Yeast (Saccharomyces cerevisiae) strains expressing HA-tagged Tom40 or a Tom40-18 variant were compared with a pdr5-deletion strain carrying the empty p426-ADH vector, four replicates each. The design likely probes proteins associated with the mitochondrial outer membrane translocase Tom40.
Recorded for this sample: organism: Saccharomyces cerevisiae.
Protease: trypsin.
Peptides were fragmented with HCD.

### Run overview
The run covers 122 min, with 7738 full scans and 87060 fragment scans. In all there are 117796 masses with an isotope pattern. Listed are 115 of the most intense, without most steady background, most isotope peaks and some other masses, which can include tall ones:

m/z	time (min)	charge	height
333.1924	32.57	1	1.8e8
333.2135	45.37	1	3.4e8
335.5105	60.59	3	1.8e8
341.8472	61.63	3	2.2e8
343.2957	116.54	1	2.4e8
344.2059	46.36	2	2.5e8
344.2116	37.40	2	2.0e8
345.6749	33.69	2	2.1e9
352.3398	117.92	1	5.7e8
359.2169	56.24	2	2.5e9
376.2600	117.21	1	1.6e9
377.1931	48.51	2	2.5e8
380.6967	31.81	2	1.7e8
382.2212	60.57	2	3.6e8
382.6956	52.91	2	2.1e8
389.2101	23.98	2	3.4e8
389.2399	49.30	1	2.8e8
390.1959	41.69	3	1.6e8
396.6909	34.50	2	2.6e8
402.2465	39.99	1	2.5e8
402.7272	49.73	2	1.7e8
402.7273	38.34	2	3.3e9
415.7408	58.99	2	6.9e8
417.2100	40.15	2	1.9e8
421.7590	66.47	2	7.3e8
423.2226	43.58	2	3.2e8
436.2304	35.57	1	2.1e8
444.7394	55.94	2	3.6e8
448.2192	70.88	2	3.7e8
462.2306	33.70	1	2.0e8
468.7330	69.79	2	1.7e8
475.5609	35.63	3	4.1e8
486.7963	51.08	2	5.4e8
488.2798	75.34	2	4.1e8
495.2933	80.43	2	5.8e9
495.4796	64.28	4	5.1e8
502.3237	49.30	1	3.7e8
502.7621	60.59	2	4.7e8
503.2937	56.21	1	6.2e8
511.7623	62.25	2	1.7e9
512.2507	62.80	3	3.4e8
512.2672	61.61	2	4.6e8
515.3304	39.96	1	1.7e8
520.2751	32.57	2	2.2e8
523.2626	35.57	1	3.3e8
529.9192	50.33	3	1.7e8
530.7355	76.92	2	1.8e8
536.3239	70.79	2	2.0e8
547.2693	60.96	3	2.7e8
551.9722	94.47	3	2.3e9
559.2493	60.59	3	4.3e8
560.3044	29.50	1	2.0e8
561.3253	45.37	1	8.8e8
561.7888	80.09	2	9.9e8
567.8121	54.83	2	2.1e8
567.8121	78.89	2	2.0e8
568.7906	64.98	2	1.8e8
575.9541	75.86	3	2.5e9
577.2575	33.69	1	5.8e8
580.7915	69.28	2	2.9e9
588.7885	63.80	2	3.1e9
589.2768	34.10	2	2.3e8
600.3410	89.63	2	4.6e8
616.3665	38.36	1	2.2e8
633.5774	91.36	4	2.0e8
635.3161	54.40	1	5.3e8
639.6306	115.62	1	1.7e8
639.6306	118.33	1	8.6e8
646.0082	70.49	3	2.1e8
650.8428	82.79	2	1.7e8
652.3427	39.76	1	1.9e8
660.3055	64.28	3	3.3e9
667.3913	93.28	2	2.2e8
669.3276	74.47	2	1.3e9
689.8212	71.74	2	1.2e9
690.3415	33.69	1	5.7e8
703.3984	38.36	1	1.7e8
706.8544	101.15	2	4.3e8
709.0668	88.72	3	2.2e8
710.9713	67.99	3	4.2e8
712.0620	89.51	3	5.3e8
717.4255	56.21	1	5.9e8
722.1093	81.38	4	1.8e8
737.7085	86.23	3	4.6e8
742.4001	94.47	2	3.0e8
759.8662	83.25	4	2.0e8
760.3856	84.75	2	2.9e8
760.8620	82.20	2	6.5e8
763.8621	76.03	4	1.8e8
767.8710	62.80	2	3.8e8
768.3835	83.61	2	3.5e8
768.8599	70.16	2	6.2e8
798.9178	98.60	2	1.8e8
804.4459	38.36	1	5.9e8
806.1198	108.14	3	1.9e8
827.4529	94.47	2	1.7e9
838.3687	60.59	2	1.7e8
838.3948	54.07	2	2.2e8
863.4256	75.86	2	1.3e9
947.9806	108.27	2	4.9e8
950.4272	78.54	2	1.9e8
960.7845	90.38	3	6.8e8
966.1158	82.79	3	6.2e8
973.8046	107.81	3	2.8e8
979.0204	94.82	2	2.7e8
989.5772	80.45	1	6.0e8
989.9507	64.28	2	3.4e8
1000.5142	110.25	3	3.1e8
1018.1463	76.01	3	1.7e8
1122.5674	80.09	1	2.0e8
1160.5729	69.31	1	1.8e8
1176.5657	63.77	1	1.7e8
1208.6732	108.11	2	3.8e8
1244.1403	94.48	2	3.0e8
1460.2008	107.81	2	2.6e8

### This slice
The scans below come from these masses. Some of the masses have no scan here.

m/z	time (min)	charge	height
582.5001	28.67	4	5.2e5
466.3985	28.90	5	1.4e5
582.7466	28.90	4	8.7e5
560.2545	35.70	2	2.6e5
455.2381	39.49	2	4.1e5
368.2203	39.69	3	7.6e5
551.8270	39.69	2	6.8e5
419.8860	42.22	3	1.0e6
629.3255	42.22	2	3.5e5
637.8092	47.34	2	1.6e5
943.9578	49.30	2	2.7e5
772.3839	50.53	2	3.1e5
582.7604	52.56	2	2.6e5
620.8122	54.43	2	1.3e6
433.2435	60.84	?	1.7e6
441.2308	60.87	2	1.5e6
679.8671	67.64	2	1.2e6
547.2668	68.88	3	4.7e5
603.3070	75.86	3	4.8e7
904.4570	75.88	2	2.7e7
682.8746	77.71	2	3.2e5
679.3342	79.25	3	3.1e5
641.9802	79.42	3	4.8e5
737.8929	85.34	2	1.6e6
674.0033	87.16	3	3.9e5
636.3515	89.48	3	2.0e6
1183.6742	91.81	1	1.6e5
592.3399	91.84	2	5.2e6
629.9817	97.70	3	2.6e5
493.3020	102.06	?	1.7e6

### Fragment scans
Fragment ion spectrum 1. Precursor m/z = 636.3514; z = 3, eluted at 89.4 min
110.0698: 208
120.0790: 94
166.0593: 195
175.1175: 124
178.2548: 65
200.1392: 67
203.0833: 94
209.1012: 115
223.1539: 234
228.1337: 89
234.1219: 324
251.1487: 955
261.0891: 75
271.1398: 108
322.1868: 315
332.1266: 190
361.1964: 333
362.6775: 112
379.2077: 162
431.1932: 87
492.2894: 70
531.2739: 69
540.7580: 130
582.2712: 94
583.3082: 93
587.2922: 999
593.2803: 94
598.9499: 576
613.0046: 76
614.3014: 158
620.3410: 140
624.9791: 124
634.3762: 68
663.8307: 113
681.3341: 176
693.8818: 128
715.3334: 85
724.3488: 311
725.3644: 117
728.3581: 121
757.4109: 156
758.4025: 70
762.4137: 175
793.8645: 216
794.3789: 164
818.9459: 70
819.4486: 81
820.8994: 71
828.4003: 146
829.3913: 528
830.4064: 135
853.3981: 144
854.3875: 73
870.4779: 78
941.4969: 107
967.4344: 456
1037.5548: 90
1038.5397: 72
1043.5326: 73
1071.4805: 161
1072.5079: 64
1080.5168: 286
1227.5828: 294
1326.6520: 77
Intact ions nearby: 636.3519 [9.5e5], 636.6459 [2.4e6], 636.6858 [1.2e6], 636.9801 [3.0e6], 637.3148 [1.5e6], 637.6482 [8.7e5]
Plausible peptides:
* AAQLHLGFQALHQFAVR (fairly confident, 90%)
Annotated peaks: immonium H (110.07), immonium F (120.08), y1 (175.12), b3 (271.14), y6^2 (379.21), y4 (492.29), y5 (620.34), b6 (634.38), y12^2 (693.88), y6 (757.41), y13^2 (762.41), y14^2 (818.95), y14^2 isotope (819.45), y7 (870.48), b10 (1037.55)
Further peaks fit a co-eluting peptide: LHAMEVFLNEHPEWR (3+), giving b2 (251.15), b3 (322.19), y2 (361.20), b5 (582.27), y4 (587.29), b6 (681.33), y5 (724.35), b7 (828.40), y7 (967.43), y8 (1080.52), y9 (1227.58), y10 (1326.65)

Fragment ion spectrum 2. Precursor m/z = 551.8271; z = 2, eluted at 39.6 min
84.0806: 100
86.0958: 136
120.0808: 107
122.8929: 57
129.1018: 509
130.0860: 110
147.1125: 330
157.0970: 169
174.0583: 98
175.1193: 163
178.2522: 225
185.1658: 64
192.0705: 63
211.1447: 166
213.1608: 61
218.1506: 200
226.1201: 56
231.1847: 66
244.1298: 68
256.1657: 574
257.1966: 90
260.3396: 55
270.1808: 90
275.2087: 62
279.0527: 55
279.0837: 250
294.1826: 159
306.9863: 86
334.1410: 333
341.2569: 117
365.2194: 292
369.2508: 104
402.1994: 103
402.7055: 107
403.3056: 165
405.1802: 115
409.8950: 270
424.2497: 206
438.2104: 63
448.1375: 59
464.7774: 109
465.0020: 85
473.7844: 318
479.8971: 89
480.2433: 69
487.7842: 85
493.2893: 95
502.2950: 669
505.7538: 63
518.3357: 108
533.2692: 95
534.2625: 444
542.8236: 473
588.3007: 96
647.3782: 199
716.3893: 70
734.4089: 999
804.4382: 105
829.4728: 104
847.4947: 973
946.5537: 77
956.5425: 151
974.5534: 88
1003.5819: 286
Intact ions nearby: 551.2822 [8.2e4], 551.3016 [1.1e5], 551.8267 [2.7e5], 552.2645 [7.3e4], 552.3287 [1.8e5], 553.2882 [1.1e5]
Plausible peptides:
* VGVLSEDKKK (confident, 99%)
Annotated peaks: immonium K-NH3 (84.08), immonium L/I (86.10), a2 (129.10), y1-NH3 (130.09), y1 (147.11), b2 (157.10), internal VL-CO (185.17), internal VL (213.16), internal DK (244.13), b3 (256.17), y2-H2O (257.20), internal GVL (270.18), y2 (275.21), a4 (341.26), b4 (369.25), y3 (403.31), y7^2 (424.25), y8-H2O^2 (464.78), y8^2 (473.78), y9-H2O^2 (493.29), y9^2 (502.30), y4 (518.34), p-H2O^2 (542.82), y5 (647.38), y6-H2O (716.39), y6 (734.41), y7-H2O (829.47), y7 (847.49), y8 (946.55), b9 (956.54), y9 (1003.58)

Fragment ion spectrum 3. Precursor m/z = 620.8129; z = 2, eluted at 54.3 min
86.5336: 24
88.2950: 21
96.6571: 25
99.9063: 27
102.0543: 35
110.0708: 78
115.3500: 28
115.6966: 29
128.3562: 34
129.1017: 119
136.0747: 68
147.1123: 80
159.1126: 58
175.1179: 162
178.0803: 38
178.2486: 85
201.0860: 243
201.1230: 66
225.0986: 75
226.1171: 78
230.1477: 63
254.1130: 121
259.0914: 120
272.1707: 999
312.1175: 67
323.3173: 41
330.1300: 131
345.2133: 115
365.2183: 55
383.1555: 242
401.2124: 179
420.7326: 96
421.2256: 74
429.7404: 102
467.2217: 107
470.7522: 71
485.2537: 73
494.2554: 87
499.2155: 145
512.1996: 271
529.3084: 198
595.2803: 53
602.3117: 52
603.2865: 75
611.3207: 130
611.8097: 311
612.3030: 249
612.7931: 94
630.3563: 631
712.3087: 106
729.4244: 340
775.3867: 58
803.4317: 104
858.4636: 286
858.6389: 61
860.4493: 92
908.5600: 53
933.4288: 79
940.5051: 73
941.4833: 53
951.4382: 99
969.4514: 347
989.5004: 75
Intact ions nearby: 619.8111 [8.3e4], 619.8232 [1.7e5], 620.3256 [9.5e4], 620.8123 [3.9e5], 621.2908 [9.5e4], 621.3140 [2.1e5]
Plausible peptides:
* [Gln->pyro-Glu]-QAAEEVTKEPR (confident, 99%)
Annotated peaks: immonium E (102.05), y1 (175.12), internal AE (201.09), internal VT (201.12), a3 (226.12), internal TK (230.15), b3 (254.11), internal EE (259.09), y2 (272.17), internal AEE-H2O (312.12), internal AEE (330.13), y6^2 (365.22), b4 (383.16), y3 (401.21), y7-H2O^2 (420.73), y7-NH3^2 (421.23), y7^2 (429.74), y8-H2O^2 (485.25), y8^2 (494.26), b5 (512.20), y4 (529.31), p-H2O^2 (611.81), p-NH3^2 (612.30), y5 (630.36), b7 (712.31), y6 (729.42), y7 (858.46), b9-H2O (951.44), b9 (969.45)

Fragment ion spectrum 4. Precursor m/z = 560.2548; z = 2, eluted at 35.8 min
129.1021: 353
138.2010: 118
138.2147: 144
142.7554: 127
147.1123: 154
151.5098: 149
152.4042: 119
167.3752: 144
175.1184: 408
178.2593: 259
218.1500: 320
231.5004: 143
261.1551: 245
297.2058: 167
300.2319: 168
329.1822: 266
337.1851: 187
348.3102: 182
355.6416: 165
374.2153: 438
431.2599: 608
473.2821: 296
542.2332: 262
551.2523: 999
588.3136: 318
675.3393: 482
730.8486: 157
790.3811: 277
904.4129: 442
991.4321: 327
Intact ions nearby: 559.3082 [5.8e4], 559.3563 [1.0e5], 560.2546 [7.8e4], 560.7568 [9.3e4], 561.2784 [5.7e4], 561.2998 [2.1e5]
Plausible peptides:
* QSNDSDVAQR (confident, 99%)
Annotated peaks: y1 (175.12), y3 (374.22), y4 (473.28), p-H2O^2 (551.25), y5 (588.31), y6 (675.34), y7 (790.38), y8 (904.41), y9 (991.43)

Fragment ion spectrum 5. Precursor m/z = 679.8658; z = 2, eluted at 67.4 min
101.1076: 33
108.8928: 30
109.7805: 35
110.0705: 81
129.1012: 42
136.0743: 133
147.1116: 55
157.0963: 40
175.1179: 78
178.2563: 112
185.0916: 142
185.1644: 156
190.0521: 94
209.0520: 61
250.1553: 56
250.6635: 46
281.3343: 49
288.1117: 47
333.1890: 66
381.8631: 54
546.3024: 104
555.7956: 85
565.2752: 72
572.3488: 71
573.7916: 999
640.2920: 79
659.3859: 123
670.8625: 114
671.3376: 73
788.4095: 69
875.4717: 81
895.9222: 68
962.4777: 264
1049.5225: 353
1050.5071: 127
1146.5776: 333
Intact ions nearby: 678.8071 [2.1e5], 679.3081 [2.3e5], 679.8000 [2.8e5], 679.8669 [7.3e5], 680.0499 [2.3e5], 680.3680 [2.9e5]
Plausible peptides:
* LVPSSSEINVASR (confident, 99%)
Annotated peaks: internal PS-CO (157.10), y1 (175.12), internal PS (185.09), a2 (185.16), y3 (333.19), y5 (546.30), y11-NH3^2 (565.28), y11^2 (573.79), y6 (659.39), p-H2O^2 (670.86), y8 (875.47), y10 (1049.52), y11 (1146.58)

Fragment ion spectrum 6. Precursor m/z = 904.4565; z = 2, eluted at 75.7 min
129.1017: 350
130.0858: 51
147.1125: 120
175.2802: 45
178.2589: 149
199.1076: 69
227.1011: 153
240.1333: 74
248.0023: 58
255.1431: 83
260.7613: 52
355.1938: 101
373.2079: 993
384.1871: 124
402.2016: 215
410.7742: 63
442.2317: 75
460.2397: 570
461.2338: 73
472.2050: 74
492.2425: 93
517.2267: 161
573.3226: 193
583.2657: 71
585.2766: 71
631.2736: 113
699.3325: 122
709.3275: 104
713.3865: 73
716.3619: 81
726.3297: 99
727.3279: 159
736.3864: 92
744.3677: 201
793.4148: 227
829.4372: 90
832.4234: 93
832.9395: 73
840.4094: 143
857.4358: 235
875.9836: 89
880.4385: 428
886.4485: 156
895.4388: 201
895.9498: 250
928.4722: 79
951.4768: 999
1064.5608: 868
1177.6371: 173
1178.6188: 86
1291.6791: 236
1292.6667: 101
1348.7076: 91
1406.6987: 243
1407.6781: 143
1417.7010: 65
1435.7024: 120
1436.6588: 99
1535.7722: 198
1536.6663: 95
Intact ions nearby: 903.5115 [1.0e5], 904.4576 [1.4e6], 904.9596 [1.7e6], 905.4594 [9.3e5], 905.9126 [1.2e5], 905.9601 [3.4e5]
Plausible peptides:
* GSKEDNLIASGYLSPEK (confident, 99%)
Annotated peaks: y1-H2O (129.10), y1-NH3 (130.09), y1 (147.11), internal PE-CO (199.11), internal PE (227.10), b3-H2O (255.14), y3-H2O (355.19), y3 (373.21), b4-H2O (384.19), b4 (402.20), y4-H2O (442.23), y4 (460.24), internal EDNL (472.21), b5 (517.23), y5 (573.32), b6 (631.27), b7-NH3 (727.33), y6 (736.39), y7 (793.41), a8 (829.44), y15^2 (832.42), b8-NH3 (840.41), b8 (857.44), y8 (880.44), p-NH3^2 (895.95), b9 (928.47), y9 (951.48), y10 (1064.56), y11 (1177.64), y12 (1291.68), b14-H2O (1417.70), b14 (1435.70)

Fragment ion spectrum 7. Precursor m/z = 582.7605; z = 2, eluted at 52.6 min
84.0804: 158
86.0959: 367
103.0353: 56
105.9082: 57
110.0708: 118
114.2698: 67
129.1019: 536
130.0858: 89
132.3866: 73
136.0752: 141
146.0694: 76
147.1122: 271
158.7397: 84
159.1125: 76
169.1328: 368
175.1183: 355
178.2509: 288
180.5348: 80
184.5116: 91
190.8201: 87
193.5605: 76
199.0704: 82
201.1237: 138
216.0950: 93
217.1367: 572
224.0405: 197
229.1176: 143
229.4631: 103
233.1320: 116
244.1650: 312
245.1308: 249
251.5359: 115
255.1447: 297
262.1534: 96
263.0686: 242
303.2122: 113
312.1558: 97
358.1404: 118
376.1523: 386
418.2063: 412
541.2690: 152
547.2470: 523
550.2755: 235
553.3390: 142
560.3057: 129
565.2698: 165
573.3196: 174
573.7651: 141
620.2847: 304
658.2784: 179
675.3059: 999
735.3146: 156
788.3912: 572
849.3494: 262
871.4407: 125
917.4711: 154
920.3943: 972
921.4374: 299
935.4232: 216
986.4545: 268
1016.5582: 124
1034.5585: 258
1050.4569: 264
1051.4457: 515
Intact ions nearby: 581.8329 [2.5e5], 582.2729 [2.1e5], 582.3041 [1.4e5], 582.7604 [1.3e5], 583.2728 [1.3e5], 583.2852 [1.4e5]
Plausible peptides:
* IMANDGC[+71.0371]VDR (fairly confident, 90%)
Annotated peaks: immonium L/I (86.10), y1 (175.12), a2 (217.14), b2 (245.13), p-H2O^2 (573.77), y5 (620.28), y6 (735.31), y7 (849.35), y8 (920.39), y9 (1051.45)

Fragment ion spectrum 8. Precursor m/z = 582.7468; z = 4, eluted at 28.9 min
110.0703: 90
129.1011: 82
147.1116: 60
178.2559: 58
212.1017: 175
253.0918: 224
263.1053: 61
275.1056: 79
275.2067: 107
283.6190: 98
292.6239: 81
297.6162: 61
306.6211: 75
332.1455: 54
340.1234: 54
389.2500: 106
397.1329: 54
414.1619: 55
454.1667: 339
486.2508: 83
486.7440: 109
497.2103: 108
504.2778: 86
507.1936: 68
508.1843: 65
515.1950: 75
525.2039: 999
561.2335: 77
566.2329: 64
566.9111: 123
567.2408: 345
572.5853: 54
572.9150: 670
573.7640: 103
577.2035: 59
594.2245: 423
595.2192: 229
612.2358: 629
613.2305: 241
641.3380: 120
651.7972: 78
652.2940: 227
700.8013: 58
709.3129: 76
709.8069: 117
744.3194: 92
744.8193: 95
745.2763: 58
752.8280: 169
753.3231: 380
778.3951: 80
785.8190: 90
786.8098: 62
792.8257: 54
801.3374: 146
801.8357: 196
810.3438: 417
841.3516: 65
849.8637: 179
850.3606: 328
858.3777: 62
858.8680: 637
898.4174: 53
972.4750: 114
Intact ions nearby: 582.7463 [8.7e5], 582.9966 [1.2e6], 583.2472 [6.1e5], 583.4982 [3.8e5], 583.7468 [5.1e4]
Plausible peptides:
* HDSNASPNSDSEDGHHHN[Deamidated]NKK (fairly confident, 90%)
* HDSNASPNSDSEDGHHHNN[Deamidated]KK (doubtful, 10%)
The site of the modification is ambiguous.
Annotated peaks (top candidate): immonium H (110.07), y1-H2O (129.10), y1 (147.11), internal PN (212.10), b2 (253.09), b5^2 (263.11), y2 (275.21), b6-H2O^2 (297.62), b6^2 (306.62), internal GHH (332.15), b3 (340.12), y3 (389.25), internal PNSD (414.16), b4 (454.17), y8^2 (486.74), a5 (497.21), y4 (504.28), b5-H2O (507.19), b5-NH3 (508.18), b5 (525.20), y15^3 (572.92), b6-H2O (594.22), b6 (612.24), y5 (641.34), y11^2 (652.29), y12-H2O^2 (700.80), y12^2 (709.81), y13-H2O^2 (744.32), y13-H2O^2 isotope (744.82), y13^2 (753.32), y6 (778.40), y14-H2O^2 (801.34), y14-NH3^2 (801.84), y14^2 (810.34), y15-H2O^2 (849.86), y15-NH3^2 (850.36), y15^2 (858.87), y7-NH3 (898.42), y8 (972.48)

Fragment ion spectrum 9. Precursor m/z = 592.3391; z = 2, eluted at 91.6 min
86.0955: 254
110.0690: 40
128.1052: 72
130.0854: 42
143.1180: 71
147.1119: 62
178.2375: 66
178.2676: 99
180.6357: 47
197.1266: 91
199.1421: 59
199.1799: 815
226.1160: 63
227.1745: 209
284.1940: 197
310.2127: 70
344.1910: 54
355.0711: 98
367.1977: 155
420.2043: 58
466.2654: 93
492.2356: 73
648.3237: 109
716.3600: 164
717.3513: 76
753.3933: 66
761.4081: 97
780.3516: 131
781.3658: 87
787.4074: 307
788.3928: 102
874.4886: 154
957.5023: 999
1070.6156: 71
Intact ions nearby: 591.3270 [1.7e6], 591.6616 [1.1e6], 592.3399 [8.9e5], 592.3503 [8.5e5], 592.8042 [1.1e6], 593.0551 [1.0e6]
Plausible peptides:
* LIGLASYVGYK (confident, 99%)
Annotated peaks: immonium L/I (86.10), y1-NH3 (130.09), y1 (147.11), a2 (199.18), b2 (227.17), b3 (284.19), y3 (367.20), y4 (466.27), y6 (716.36), y7 (787.41), b9 (874.49), y9 (957.50)

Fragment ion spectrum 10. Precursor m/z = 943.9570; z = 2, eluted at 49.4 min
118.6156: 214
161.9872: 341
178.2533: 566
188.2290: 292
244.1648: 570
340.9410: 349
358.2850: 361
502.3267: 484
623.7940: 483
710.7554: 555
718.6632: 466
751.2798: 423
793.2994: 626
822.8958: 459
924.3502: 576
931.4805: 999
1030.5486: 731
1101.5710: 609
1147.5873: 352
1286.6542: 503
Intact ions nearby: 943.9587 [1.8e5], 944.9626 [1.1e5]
Plausible peptides:
* TPTDDANAAVGGQDTTKPK (fairly confident, 90%)
Annotated peaks: y2 (244.16), y9 (931.48), y10 (1030.55), y13 (1286.65)

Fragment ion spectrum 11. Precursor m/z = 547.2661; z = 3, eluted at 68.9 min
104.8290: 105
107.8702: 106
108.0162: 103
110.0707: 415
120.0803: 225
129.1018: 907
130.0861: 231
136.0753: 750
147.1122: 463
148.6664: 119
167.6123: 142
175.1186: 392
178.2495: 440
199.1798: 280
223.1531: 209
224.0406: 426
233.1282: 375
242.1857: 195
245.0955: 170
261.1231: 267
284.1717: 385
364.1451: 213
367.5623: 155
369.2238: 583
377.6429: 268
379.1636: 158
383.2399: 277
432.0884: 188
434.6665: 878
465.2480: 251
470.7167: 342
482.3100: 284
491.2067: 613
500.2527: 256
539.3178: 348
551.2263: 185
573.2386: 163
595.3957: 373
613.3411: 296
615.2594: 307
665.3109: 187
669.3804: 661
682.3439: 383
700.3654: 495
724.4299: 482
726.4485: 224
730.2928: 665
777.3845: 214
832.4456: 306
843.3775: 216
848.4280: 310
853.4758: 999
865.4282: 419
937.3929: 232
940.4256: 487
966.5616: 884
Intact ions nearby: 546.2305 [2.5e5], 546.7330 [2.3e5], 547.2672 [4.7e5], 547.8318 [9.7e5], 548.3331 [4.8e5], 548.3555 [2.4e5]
Plausible peptides:
* RDDILSPIDC[+71.0371]EHR (fairly confident, 90%)
Annotated peaks: immonium H (110.07), y1 (175.12), y7^2 (470.72), b4 (500.25), b5 (613.34), y4 (615.26), b6-H2O (682.34), b6 (700.37), y5 (730.29), y6 (843.38), y7 (940.43)

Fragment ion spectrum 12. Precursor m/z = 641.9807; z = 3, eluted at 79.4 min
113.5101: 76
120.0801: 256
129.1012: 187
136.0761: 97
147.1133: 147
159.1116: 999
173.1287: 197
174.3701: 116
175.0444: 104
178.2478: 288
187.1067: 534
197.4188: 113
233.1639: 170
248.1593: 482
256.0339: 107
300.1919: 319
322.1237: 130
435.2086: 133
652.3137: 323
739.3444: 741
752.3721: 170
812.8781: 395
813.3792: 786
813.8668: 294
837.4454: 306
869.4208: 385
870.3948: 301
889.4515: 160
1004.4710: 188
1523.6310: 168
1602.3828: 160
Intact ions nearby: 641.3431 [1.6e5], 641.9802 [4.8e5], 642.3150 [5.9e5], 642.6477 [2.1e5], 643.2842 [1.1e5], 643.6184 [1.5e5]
Plausible peptides:
* SVLFC[+71.0371]GEIDHFKNDTK (fairly confident, 90%)
Annotated peaks: immonium F (120.08), y1-H2O (129.10), y1 (147.11), a2 (159.11), b2 (187.11), y2 (248.16), b3 (300.19), internal FC[+71.0371] (322.12), internal LFC[+71.0371] (435.21), y11^2 (652.31), y12^2 (739.34), y13^2 (812.88), y14^2 (869.42), y7 (889.45), y8 (1004.47)

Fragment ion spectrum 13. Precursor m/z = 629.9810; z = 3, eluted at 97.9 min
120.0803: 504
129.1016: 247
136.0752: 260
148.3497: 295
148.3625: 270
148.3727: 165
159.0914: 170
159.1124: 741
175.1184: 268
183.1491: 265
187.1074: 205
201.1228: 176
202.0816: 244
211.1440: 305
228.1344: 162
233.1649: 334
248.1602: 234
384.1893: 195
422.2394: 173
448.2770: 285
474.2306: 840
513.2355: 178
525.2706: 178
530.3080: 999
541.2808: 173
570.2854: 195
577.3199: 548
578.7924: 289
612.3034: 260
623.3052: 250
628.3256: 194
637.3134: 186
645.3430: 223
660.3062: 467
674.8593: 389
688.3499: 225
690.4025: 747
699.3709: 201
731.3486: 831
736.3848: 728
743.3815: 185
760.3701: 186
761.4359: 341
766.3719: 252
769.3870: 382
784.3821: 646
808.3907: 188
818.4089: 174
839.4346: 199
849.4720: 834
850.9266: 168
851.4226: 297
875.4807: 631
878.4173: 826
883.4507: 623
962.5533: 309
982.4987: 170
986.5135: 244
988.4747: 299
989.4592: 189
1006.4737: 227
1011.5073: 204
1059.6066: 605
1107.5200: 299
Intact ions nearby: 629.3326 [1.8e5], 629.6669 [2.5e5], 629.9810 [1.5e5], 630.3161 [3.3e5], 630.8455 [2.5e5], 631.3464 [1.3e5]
Plausible peptides:
* SVSELPILHQDWLNGR with an aluminium ion in place of three protons (+23.958 Da) (unlocalised) (tentative, 40%)
Annotated peaks: immonium W (159.09), a2 (159.11), y1 (175.12), b2 (187.11), y5-NH3 (628.33), y5 (645.34), y11^2 (674.86), y6 (760.37), y14^2 (851.42), b9-H2O (982.50)

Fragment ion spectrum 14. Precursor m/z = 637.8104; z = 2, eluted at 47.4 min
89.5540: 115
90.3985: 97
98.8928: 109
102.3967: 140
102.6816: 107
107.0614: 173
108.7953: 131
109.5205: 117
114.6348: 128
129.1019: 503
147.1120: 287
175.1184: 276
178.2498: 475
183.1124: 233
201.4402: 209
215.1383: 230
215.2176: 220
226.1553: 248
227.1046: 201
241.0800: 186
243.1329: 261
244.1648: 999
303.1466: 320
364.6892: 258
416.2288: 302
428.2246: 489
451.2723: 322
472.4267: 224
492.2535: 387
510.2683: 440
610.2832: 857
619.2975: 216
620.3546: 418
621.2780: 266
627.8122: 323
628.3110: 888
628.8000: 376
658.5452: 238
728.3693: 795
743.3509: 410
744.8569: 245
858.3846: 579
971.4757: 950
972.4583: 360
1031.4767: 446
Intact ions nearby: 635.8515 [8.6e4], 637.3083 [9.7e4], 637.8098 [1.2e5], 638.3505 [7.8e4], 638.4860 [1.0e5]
Plausible peptides:
* C[+71.0371]KLDDASPEPK isolated at M+1 (leaning, 75%)
Annotated peaks: y1-H2O (129.10), y1 (147.11), y2-H2O (226.16), y2 (244.16), b2 (303.15), b3 (416.23), p-H2O^2 (628.31), p-NH3^2 (628.80), y7 (743.35), y8 (858.38), y9 (971.48)

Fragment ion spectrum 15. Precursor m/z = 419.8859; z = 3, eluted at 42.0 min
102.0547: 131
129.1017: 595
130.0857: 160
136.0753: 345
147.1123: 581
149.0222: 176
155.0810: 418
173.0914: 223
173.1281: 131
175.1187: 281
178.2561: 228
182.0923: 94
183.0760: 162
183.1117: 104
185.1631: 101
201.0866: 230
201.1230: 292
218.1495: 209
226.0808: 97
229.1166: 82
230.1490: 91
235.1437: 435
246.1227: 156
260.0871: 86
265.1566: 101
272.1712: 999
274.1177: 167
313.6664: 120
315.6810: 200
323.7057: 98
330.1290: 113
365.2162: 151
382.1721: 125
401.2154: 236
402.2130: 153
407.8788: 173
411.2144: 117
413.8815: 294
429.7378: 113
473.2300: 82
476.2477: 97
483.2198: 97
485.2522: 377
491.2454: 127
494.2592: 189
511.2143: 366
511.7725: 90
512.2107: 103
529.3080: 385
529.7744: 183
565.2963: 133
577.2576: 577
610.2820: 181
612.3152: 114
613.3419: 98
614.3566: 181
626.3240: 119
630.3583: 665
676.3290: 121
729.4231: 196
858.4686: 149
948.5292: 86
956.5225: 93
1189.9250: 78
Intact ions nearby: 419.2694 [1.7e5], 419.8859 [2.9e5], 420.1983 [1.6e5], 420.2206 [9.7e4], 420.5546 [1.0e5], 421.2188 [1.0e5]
Relative to scan 3, this peptide measures about 17.02 Da heavier. Recurring here: scan 3's y3, y4, y5, y6, y6^2, y7, y7^2 and y8^2.
Plausible peptides:
* QAAEEVTKEPR (confident, 99%)
Annotated peaks: immonium E (102.05), internal AE-CO (173.09), internal VT-CO (173.13), y1 (175.12), b2-H2O (182.09), b2-NH3 (183.08), internal VT-H2O (183.11), internal AE (201.09), internal VT (201.12), internal EV (229.12), internal TK (230.15), y4^2 (265.16), y2 (272.17), y5^2 (315.68), internal AEE (330.13), y6^2 (365.22), b4-H2O (382.17), y3 (401.22), p-H2O^3 (413.88), y7^2 (429.74), y8-H2O^2 (485.25), y8^2 (494.26), b5-H2O (511.21), y4 (529.31), y9^2 (529.77), y10^2 (565.30), b6-H2O (610.28), y5 (630.36), y6 (729.42), y7 (858.47)

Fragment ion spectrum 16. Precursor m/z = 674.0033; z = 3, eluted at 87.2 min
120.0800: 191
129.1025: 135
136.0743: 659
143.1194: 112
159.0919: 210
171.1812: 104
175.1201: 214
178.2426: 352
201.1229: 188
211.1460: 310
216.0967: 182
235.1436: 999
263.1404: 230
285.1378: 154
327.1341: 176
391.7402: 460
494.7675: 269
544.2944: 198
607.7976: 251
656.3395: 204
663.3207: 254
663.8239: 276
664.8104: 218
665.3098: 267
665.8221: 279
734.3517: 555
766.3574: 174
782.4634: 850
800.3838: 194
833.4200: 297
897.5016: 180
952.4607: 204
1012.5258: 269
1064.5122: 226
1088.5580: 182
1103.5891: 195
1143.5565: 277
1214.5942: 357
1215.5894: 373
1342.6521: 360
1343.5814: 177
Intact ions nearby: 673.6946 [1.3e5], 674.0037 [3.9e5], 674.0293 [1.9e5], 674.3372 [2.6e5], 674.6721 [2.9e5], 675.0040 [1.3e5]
Plausible peptides:
* YVTTNVQAMDDPHFILR (confident, 99%)
Annotated peaks: immonium F (120.08), immonium Y (136.07), y1 (175.12), internal VT (201.12), internal TN (216.10), a2 (235.14), b2 (263.14), y6^2 (391.74), y10^2 (607.80), y11-NH3^2 (663.32), y11-NH3^2 isotope (663.82), y6 (782.46), y7 (897.50), y8 (1012.53), y9 (1143.56), y10 (1214.59), y10 isotope (1215.59), y11 (1342.65)

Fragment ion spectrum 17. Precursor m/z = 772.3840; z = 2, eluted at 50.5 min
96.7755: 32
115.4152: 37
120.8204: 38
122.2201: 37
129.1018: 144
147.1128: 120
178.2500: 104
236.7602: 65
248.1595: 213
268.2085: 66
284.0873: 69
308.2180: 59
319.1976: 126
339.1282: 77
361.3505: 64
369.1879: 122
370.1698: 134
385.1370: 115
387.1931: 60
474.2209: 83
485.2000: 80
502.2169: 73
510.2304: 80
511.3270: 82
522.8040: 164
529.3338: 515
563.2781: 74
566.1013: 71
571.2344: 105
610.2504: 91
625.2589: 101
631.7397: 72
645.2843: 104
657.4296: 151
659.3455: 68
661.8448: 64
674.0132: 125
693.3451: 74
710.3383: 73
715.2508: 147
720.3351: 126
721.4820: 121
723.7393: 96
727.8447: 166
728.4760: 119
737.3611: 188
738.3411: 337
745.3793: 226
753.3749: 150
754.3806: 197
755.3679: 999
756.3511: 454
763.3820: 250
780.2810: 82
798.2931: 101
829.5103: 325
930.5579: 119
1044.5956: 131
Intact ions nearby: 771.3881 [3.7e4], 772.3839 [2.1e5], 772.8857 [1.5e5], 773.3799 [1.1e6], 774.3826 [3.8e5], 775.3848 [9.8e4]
Plausible peptides:
* EN[Ammonia-loss]GTDNTTAKPLATK (leaning, 70%)
Annotated peaks: y1-H2O (129.10), y1 (147.11), y2 (248.16), b3 (284.09), y3 (319.20), b4 (385.14), y5-H2O (511.33), y10^2 (522.80), y5 (529.33), y6 (657.43), y13^2 (659.35), b7 (715.25), y7 (728.48), p-H2O^2 (763.38), b8-H2O (798.29), y8 (829.51), y9 (930.56), y10 (1044.60)

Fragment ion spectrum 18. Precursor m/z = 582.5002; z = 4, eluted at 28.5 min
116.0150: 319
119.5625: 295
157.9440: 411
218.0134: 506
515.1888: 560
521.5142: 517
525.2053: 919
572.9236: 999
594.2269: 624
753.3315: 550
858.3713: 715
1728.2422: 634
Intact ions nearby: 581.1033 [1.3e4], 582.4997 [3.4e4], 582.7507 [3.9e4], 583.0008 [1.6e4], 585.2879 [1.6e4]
Plausible peptides:
* HDSNASPNSDSEDGHHHNNKK (tentative, 60%)
Annotated peaks: b5 (525.21), b6-H2O (594.23), y15^2 (858.37)

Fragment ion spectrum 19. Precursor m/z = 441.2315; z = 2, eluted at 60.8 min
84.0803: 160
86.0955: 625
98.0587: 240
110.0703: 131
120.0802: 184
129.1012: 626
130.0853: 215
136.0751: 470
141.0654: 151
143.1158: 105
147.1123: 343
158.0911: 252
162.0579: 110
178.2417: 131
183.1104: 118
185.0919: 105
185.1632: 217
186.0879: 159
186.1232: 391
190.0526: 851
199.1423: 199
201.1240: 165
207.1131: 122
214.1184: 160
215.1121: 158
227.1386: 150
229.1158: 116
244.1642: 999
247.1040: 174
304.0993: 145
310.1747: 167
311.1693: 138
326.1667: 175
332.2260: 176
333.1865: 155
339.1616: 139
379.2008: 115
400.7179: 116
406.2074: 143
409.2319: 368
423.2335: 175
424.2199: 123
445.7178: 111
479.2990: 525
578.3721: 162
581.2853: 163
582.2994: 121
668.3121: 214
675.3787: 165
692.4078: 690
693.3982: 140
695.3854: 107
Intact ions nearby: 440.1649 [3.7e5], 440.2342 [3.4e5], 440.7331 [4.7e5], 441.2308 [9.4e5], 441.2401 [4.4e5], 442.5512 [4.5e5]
Plausible peptides:
* [Acetyl]-M[Oxidation]NVFGKK (confident, 99%)
Annotated peaks: immonium K-NH3 (84.08), immonium F (120.08), y1-H2O (129.10), y1-NH3 (130.09), y1 (147.11), a1 (162.06), b1 (190.05), b2 (304.10), y3 (332.23), p-CH4SO^2 (409.23), y4 (479.30), y5 (578.37), y6-NH3 (675.38), y6 (692.41)

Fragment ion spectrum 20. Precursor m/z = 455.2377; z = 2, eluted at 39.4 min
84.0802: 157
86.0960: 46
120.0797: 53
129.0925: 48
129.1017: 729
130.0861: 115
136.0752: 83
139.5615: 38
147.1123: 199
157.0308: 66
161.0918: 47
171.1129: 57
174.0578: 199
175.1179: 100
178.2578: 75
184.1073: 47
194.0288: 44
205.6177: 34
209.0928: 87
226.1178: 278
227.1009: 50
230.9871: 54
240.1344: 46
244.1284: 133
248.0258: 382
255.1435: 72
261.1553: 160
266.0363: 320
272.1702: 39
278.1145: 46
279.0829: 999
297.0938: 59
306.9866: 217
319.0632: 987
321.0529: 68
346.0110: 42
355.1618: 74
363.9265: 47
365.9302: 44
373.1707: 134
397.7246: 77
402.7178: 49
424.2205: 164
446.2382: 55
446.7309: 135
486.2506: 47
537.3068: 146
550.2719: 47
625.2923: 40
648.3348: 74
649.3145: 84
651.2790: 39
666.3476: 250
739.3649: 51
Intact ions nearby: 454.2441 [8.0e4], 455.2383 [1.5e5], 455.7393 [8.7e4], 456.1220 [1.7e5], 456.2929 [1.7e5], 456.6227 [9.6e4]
Plausible peptides:
* DKEIYNK (confident, 99%)
Annotated peaks: immonium K-NH3 (84.08), immonium L/I (86.10), y1-H2O (129.10), y1-NH3 (130.09), immonium Y (136.08), y1 (147.11), b2-H2O (226.12), b2-NH3 (227.10), b2 (244.13), y2 (261.16), b3-H2O (355.16), b3 (373.17), y6^2 (397.72), y3 (424.22), p-H2O^2 (446.24), p-NH3^2 (446.73), b4 (486.25), y4 (537.31), y5-H2O (648.33), b5 (649.31), y5 (666.35)

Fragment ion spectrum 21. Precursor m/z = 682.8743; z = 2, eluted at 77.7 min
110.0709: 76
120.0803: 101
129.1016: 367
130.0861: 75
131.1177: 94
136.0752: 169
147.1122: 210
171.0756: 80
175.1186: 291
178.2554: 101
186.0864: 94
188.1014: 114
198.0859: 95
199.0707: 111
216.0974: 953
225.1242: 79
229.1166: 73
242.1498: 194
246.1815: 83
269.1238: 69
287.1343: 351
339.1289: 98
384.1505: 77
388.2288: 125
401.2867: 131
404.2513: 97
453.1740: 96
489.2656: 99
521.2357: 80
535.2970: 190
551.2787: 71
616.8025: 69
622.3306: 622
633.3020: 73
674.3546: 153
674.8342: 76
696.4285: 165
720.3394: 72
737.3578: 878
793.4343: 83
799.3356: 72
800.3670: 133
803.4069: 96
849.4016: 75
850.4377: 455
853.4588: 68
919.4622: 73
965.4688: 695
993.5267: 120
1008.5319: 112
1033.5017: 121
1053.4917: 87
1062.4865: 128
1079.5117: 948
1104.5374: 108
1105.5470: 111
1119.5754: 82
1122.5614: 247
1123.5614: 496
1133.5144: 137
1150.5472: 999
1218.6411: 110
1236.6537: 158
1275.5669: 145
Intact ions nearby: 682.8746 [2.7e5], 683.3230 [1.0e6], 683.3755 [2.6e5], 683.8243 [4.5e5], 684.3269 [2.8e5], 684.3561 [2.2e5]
Plausible peptides:
* KIDSQEFLSAVK (confident, 99%)
Annotated peaks: immonium F (120.08), y1-H2O (129.10), y1-NH3 (130.09), y1 (147.11), y2 (246.18), y7-H2O^2 (388.23), y4 (404.25), b10-H2O^2 (551.28), p-NH3^2 (674.35), y7 (793.43), y9 (1008.53), y10-H2O (1105.55), b10 (1119.58), y10 (1123.56), b11 (1218.64), y11 (1236.65)

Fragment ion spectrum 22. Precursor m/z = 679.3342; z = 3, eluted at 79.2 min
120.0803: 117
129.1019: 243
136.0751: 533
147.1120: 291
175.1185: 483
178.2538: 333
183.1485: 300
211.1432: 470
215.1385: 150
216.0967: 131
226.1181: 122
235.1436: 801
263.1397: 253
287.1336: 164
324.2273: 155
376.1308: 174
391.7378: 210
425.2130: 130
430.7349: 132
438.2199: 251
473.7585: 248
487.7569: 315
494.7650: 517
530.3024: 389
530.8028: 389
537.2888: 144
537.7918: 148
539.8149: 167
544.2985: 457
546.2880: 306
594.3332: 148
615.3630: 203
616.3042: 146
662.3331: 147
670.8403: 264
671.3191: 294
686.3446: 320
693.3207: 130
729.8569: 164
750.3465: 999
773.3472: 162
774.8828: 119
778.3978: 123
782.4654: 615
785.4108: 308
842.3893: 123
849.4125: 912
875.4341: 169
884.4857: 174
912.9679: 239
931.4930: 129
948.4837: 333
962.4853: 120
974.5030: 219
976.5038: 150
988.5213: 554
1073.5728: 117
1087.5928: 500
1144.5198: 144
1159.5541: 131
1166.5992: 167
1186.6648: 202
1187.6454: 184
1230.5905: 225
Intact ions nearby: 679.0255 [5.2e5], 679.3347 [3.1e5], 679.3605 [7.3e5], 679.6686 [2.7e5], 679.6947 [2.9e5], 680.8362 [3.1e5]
Against scan 16, this peptide measures about 15.99 Da heavier. Recurring here: that scan's b2, y1, y6 and y6^2. Shifted by that mass: that scan's y9 to 1159.55, y10 to 1230.59.
Plausible peptides:
* YVTTNVQAM[Oxidation]DDPHFILR (fairly confident, 90%)
Annotated peaks: immonium F (120.08), immonium Y (136.08), y1 (175.12), a2 (235.14), b2 (263.14), y6^2 (391.74), y11-NH3^2 (671.32), y6 (782.47), y9 (1159.55), y10-CH4SO (1166.60), y10 (1230.59)

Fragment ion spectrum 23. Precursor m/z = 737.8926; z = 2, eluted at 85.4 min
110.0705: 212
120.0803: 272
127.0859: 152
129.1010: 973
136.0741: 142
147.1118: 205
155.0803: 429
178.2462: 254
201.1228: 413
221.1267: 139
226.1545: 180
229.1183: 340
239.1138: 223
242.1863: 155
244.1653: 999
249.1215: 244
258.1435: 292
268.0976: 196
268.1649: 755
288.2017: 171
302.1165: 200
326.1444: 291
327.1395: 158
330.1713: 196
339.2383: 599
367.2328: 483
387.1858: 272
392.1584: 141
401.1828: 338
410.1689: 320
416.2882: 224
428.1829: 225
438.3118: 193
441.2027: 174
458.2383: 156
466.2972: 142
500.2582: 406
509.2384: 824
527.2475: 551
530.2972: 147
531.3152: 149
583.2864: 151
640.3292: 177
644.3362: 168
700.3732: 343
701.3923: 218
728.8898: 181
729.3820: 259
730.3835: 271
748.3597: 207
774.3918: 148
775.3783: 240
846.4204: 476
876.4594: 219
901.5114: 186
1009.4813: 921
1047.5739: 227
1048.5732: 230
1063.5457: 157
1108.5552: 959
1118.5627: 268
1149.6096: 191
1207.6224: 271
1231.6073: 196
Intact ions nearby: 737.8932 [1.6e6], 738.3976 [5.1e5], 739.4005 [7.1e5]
Plausible peptides: unassigned

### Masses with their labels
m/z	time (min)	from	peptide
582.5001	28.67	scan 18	HDSNASPNSDSEDGHHHNNKK (uncertain)
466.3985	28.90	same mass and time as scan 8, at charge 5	HDSNASPNSDSEDGHHHN[Deamidated]NKK (site uncertain)
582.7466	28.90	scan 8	HDSNASPNSDSEDGHHHN[Deamidated]NKK (site uncertain)
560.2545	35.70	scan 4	QSNDSDVAQR
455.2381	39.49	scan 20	DKEIYNK
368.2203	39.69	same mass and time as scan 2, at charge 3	VGVLSEDKKK
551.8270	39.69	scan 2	VGVLSEDKKK
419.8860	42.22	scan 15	QAAEEVTKEPR
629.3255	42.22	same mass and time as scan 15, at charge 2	QAAEEVTKEPR
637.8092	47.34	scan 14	C[+71.0371]KLDDASPEPK isolated at M+1 (uncertain)
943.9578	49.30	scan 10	TPTDDANAAVGGQDTTKPK
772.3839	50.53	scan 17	EN[Ammonia-loss]GTDNTTAKPLATK (uncertain)
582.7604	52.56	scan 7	IMANDGC[+71.0371]VDR
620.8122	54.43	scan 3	[Gln->pyro-Glu]-QAAEEVTKEPR
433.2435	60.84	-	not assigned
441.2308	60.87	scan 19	[Acetyl]-M[Oxidation]NVFGKK
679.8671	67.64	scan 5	LVPSSSEINVASR
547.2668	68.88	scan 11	RDDILSPIDC[+71.0371]EHR
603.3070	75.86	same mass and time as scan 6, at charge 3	GSKEDNLIASGYLSPEK
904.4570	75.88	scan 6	GSKEDNLIASGYLSPEK
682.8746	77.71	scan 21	KIDSQEFLSAVK
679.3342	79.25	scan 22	YVTTNVQAM[Oxidation]DDPHFILR
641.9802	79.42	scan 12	SVLFC[+71.0371]GEIDHFKNDTK
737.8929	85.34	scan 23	not assigned
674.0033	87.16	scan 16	YVTTNVQAMDDPHFILR
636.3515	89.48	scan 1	AAQLHLGFQALHQFAVR
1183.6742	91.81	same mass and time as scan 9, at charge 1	LIGLASYVGYK
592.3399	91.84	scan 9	LIGLASYVGYK
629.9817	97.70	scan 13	SVSELPILHQDWLNGR with an aluminium ion in place of three protons (+23.958 Da) (unlocalised) (only a guess)
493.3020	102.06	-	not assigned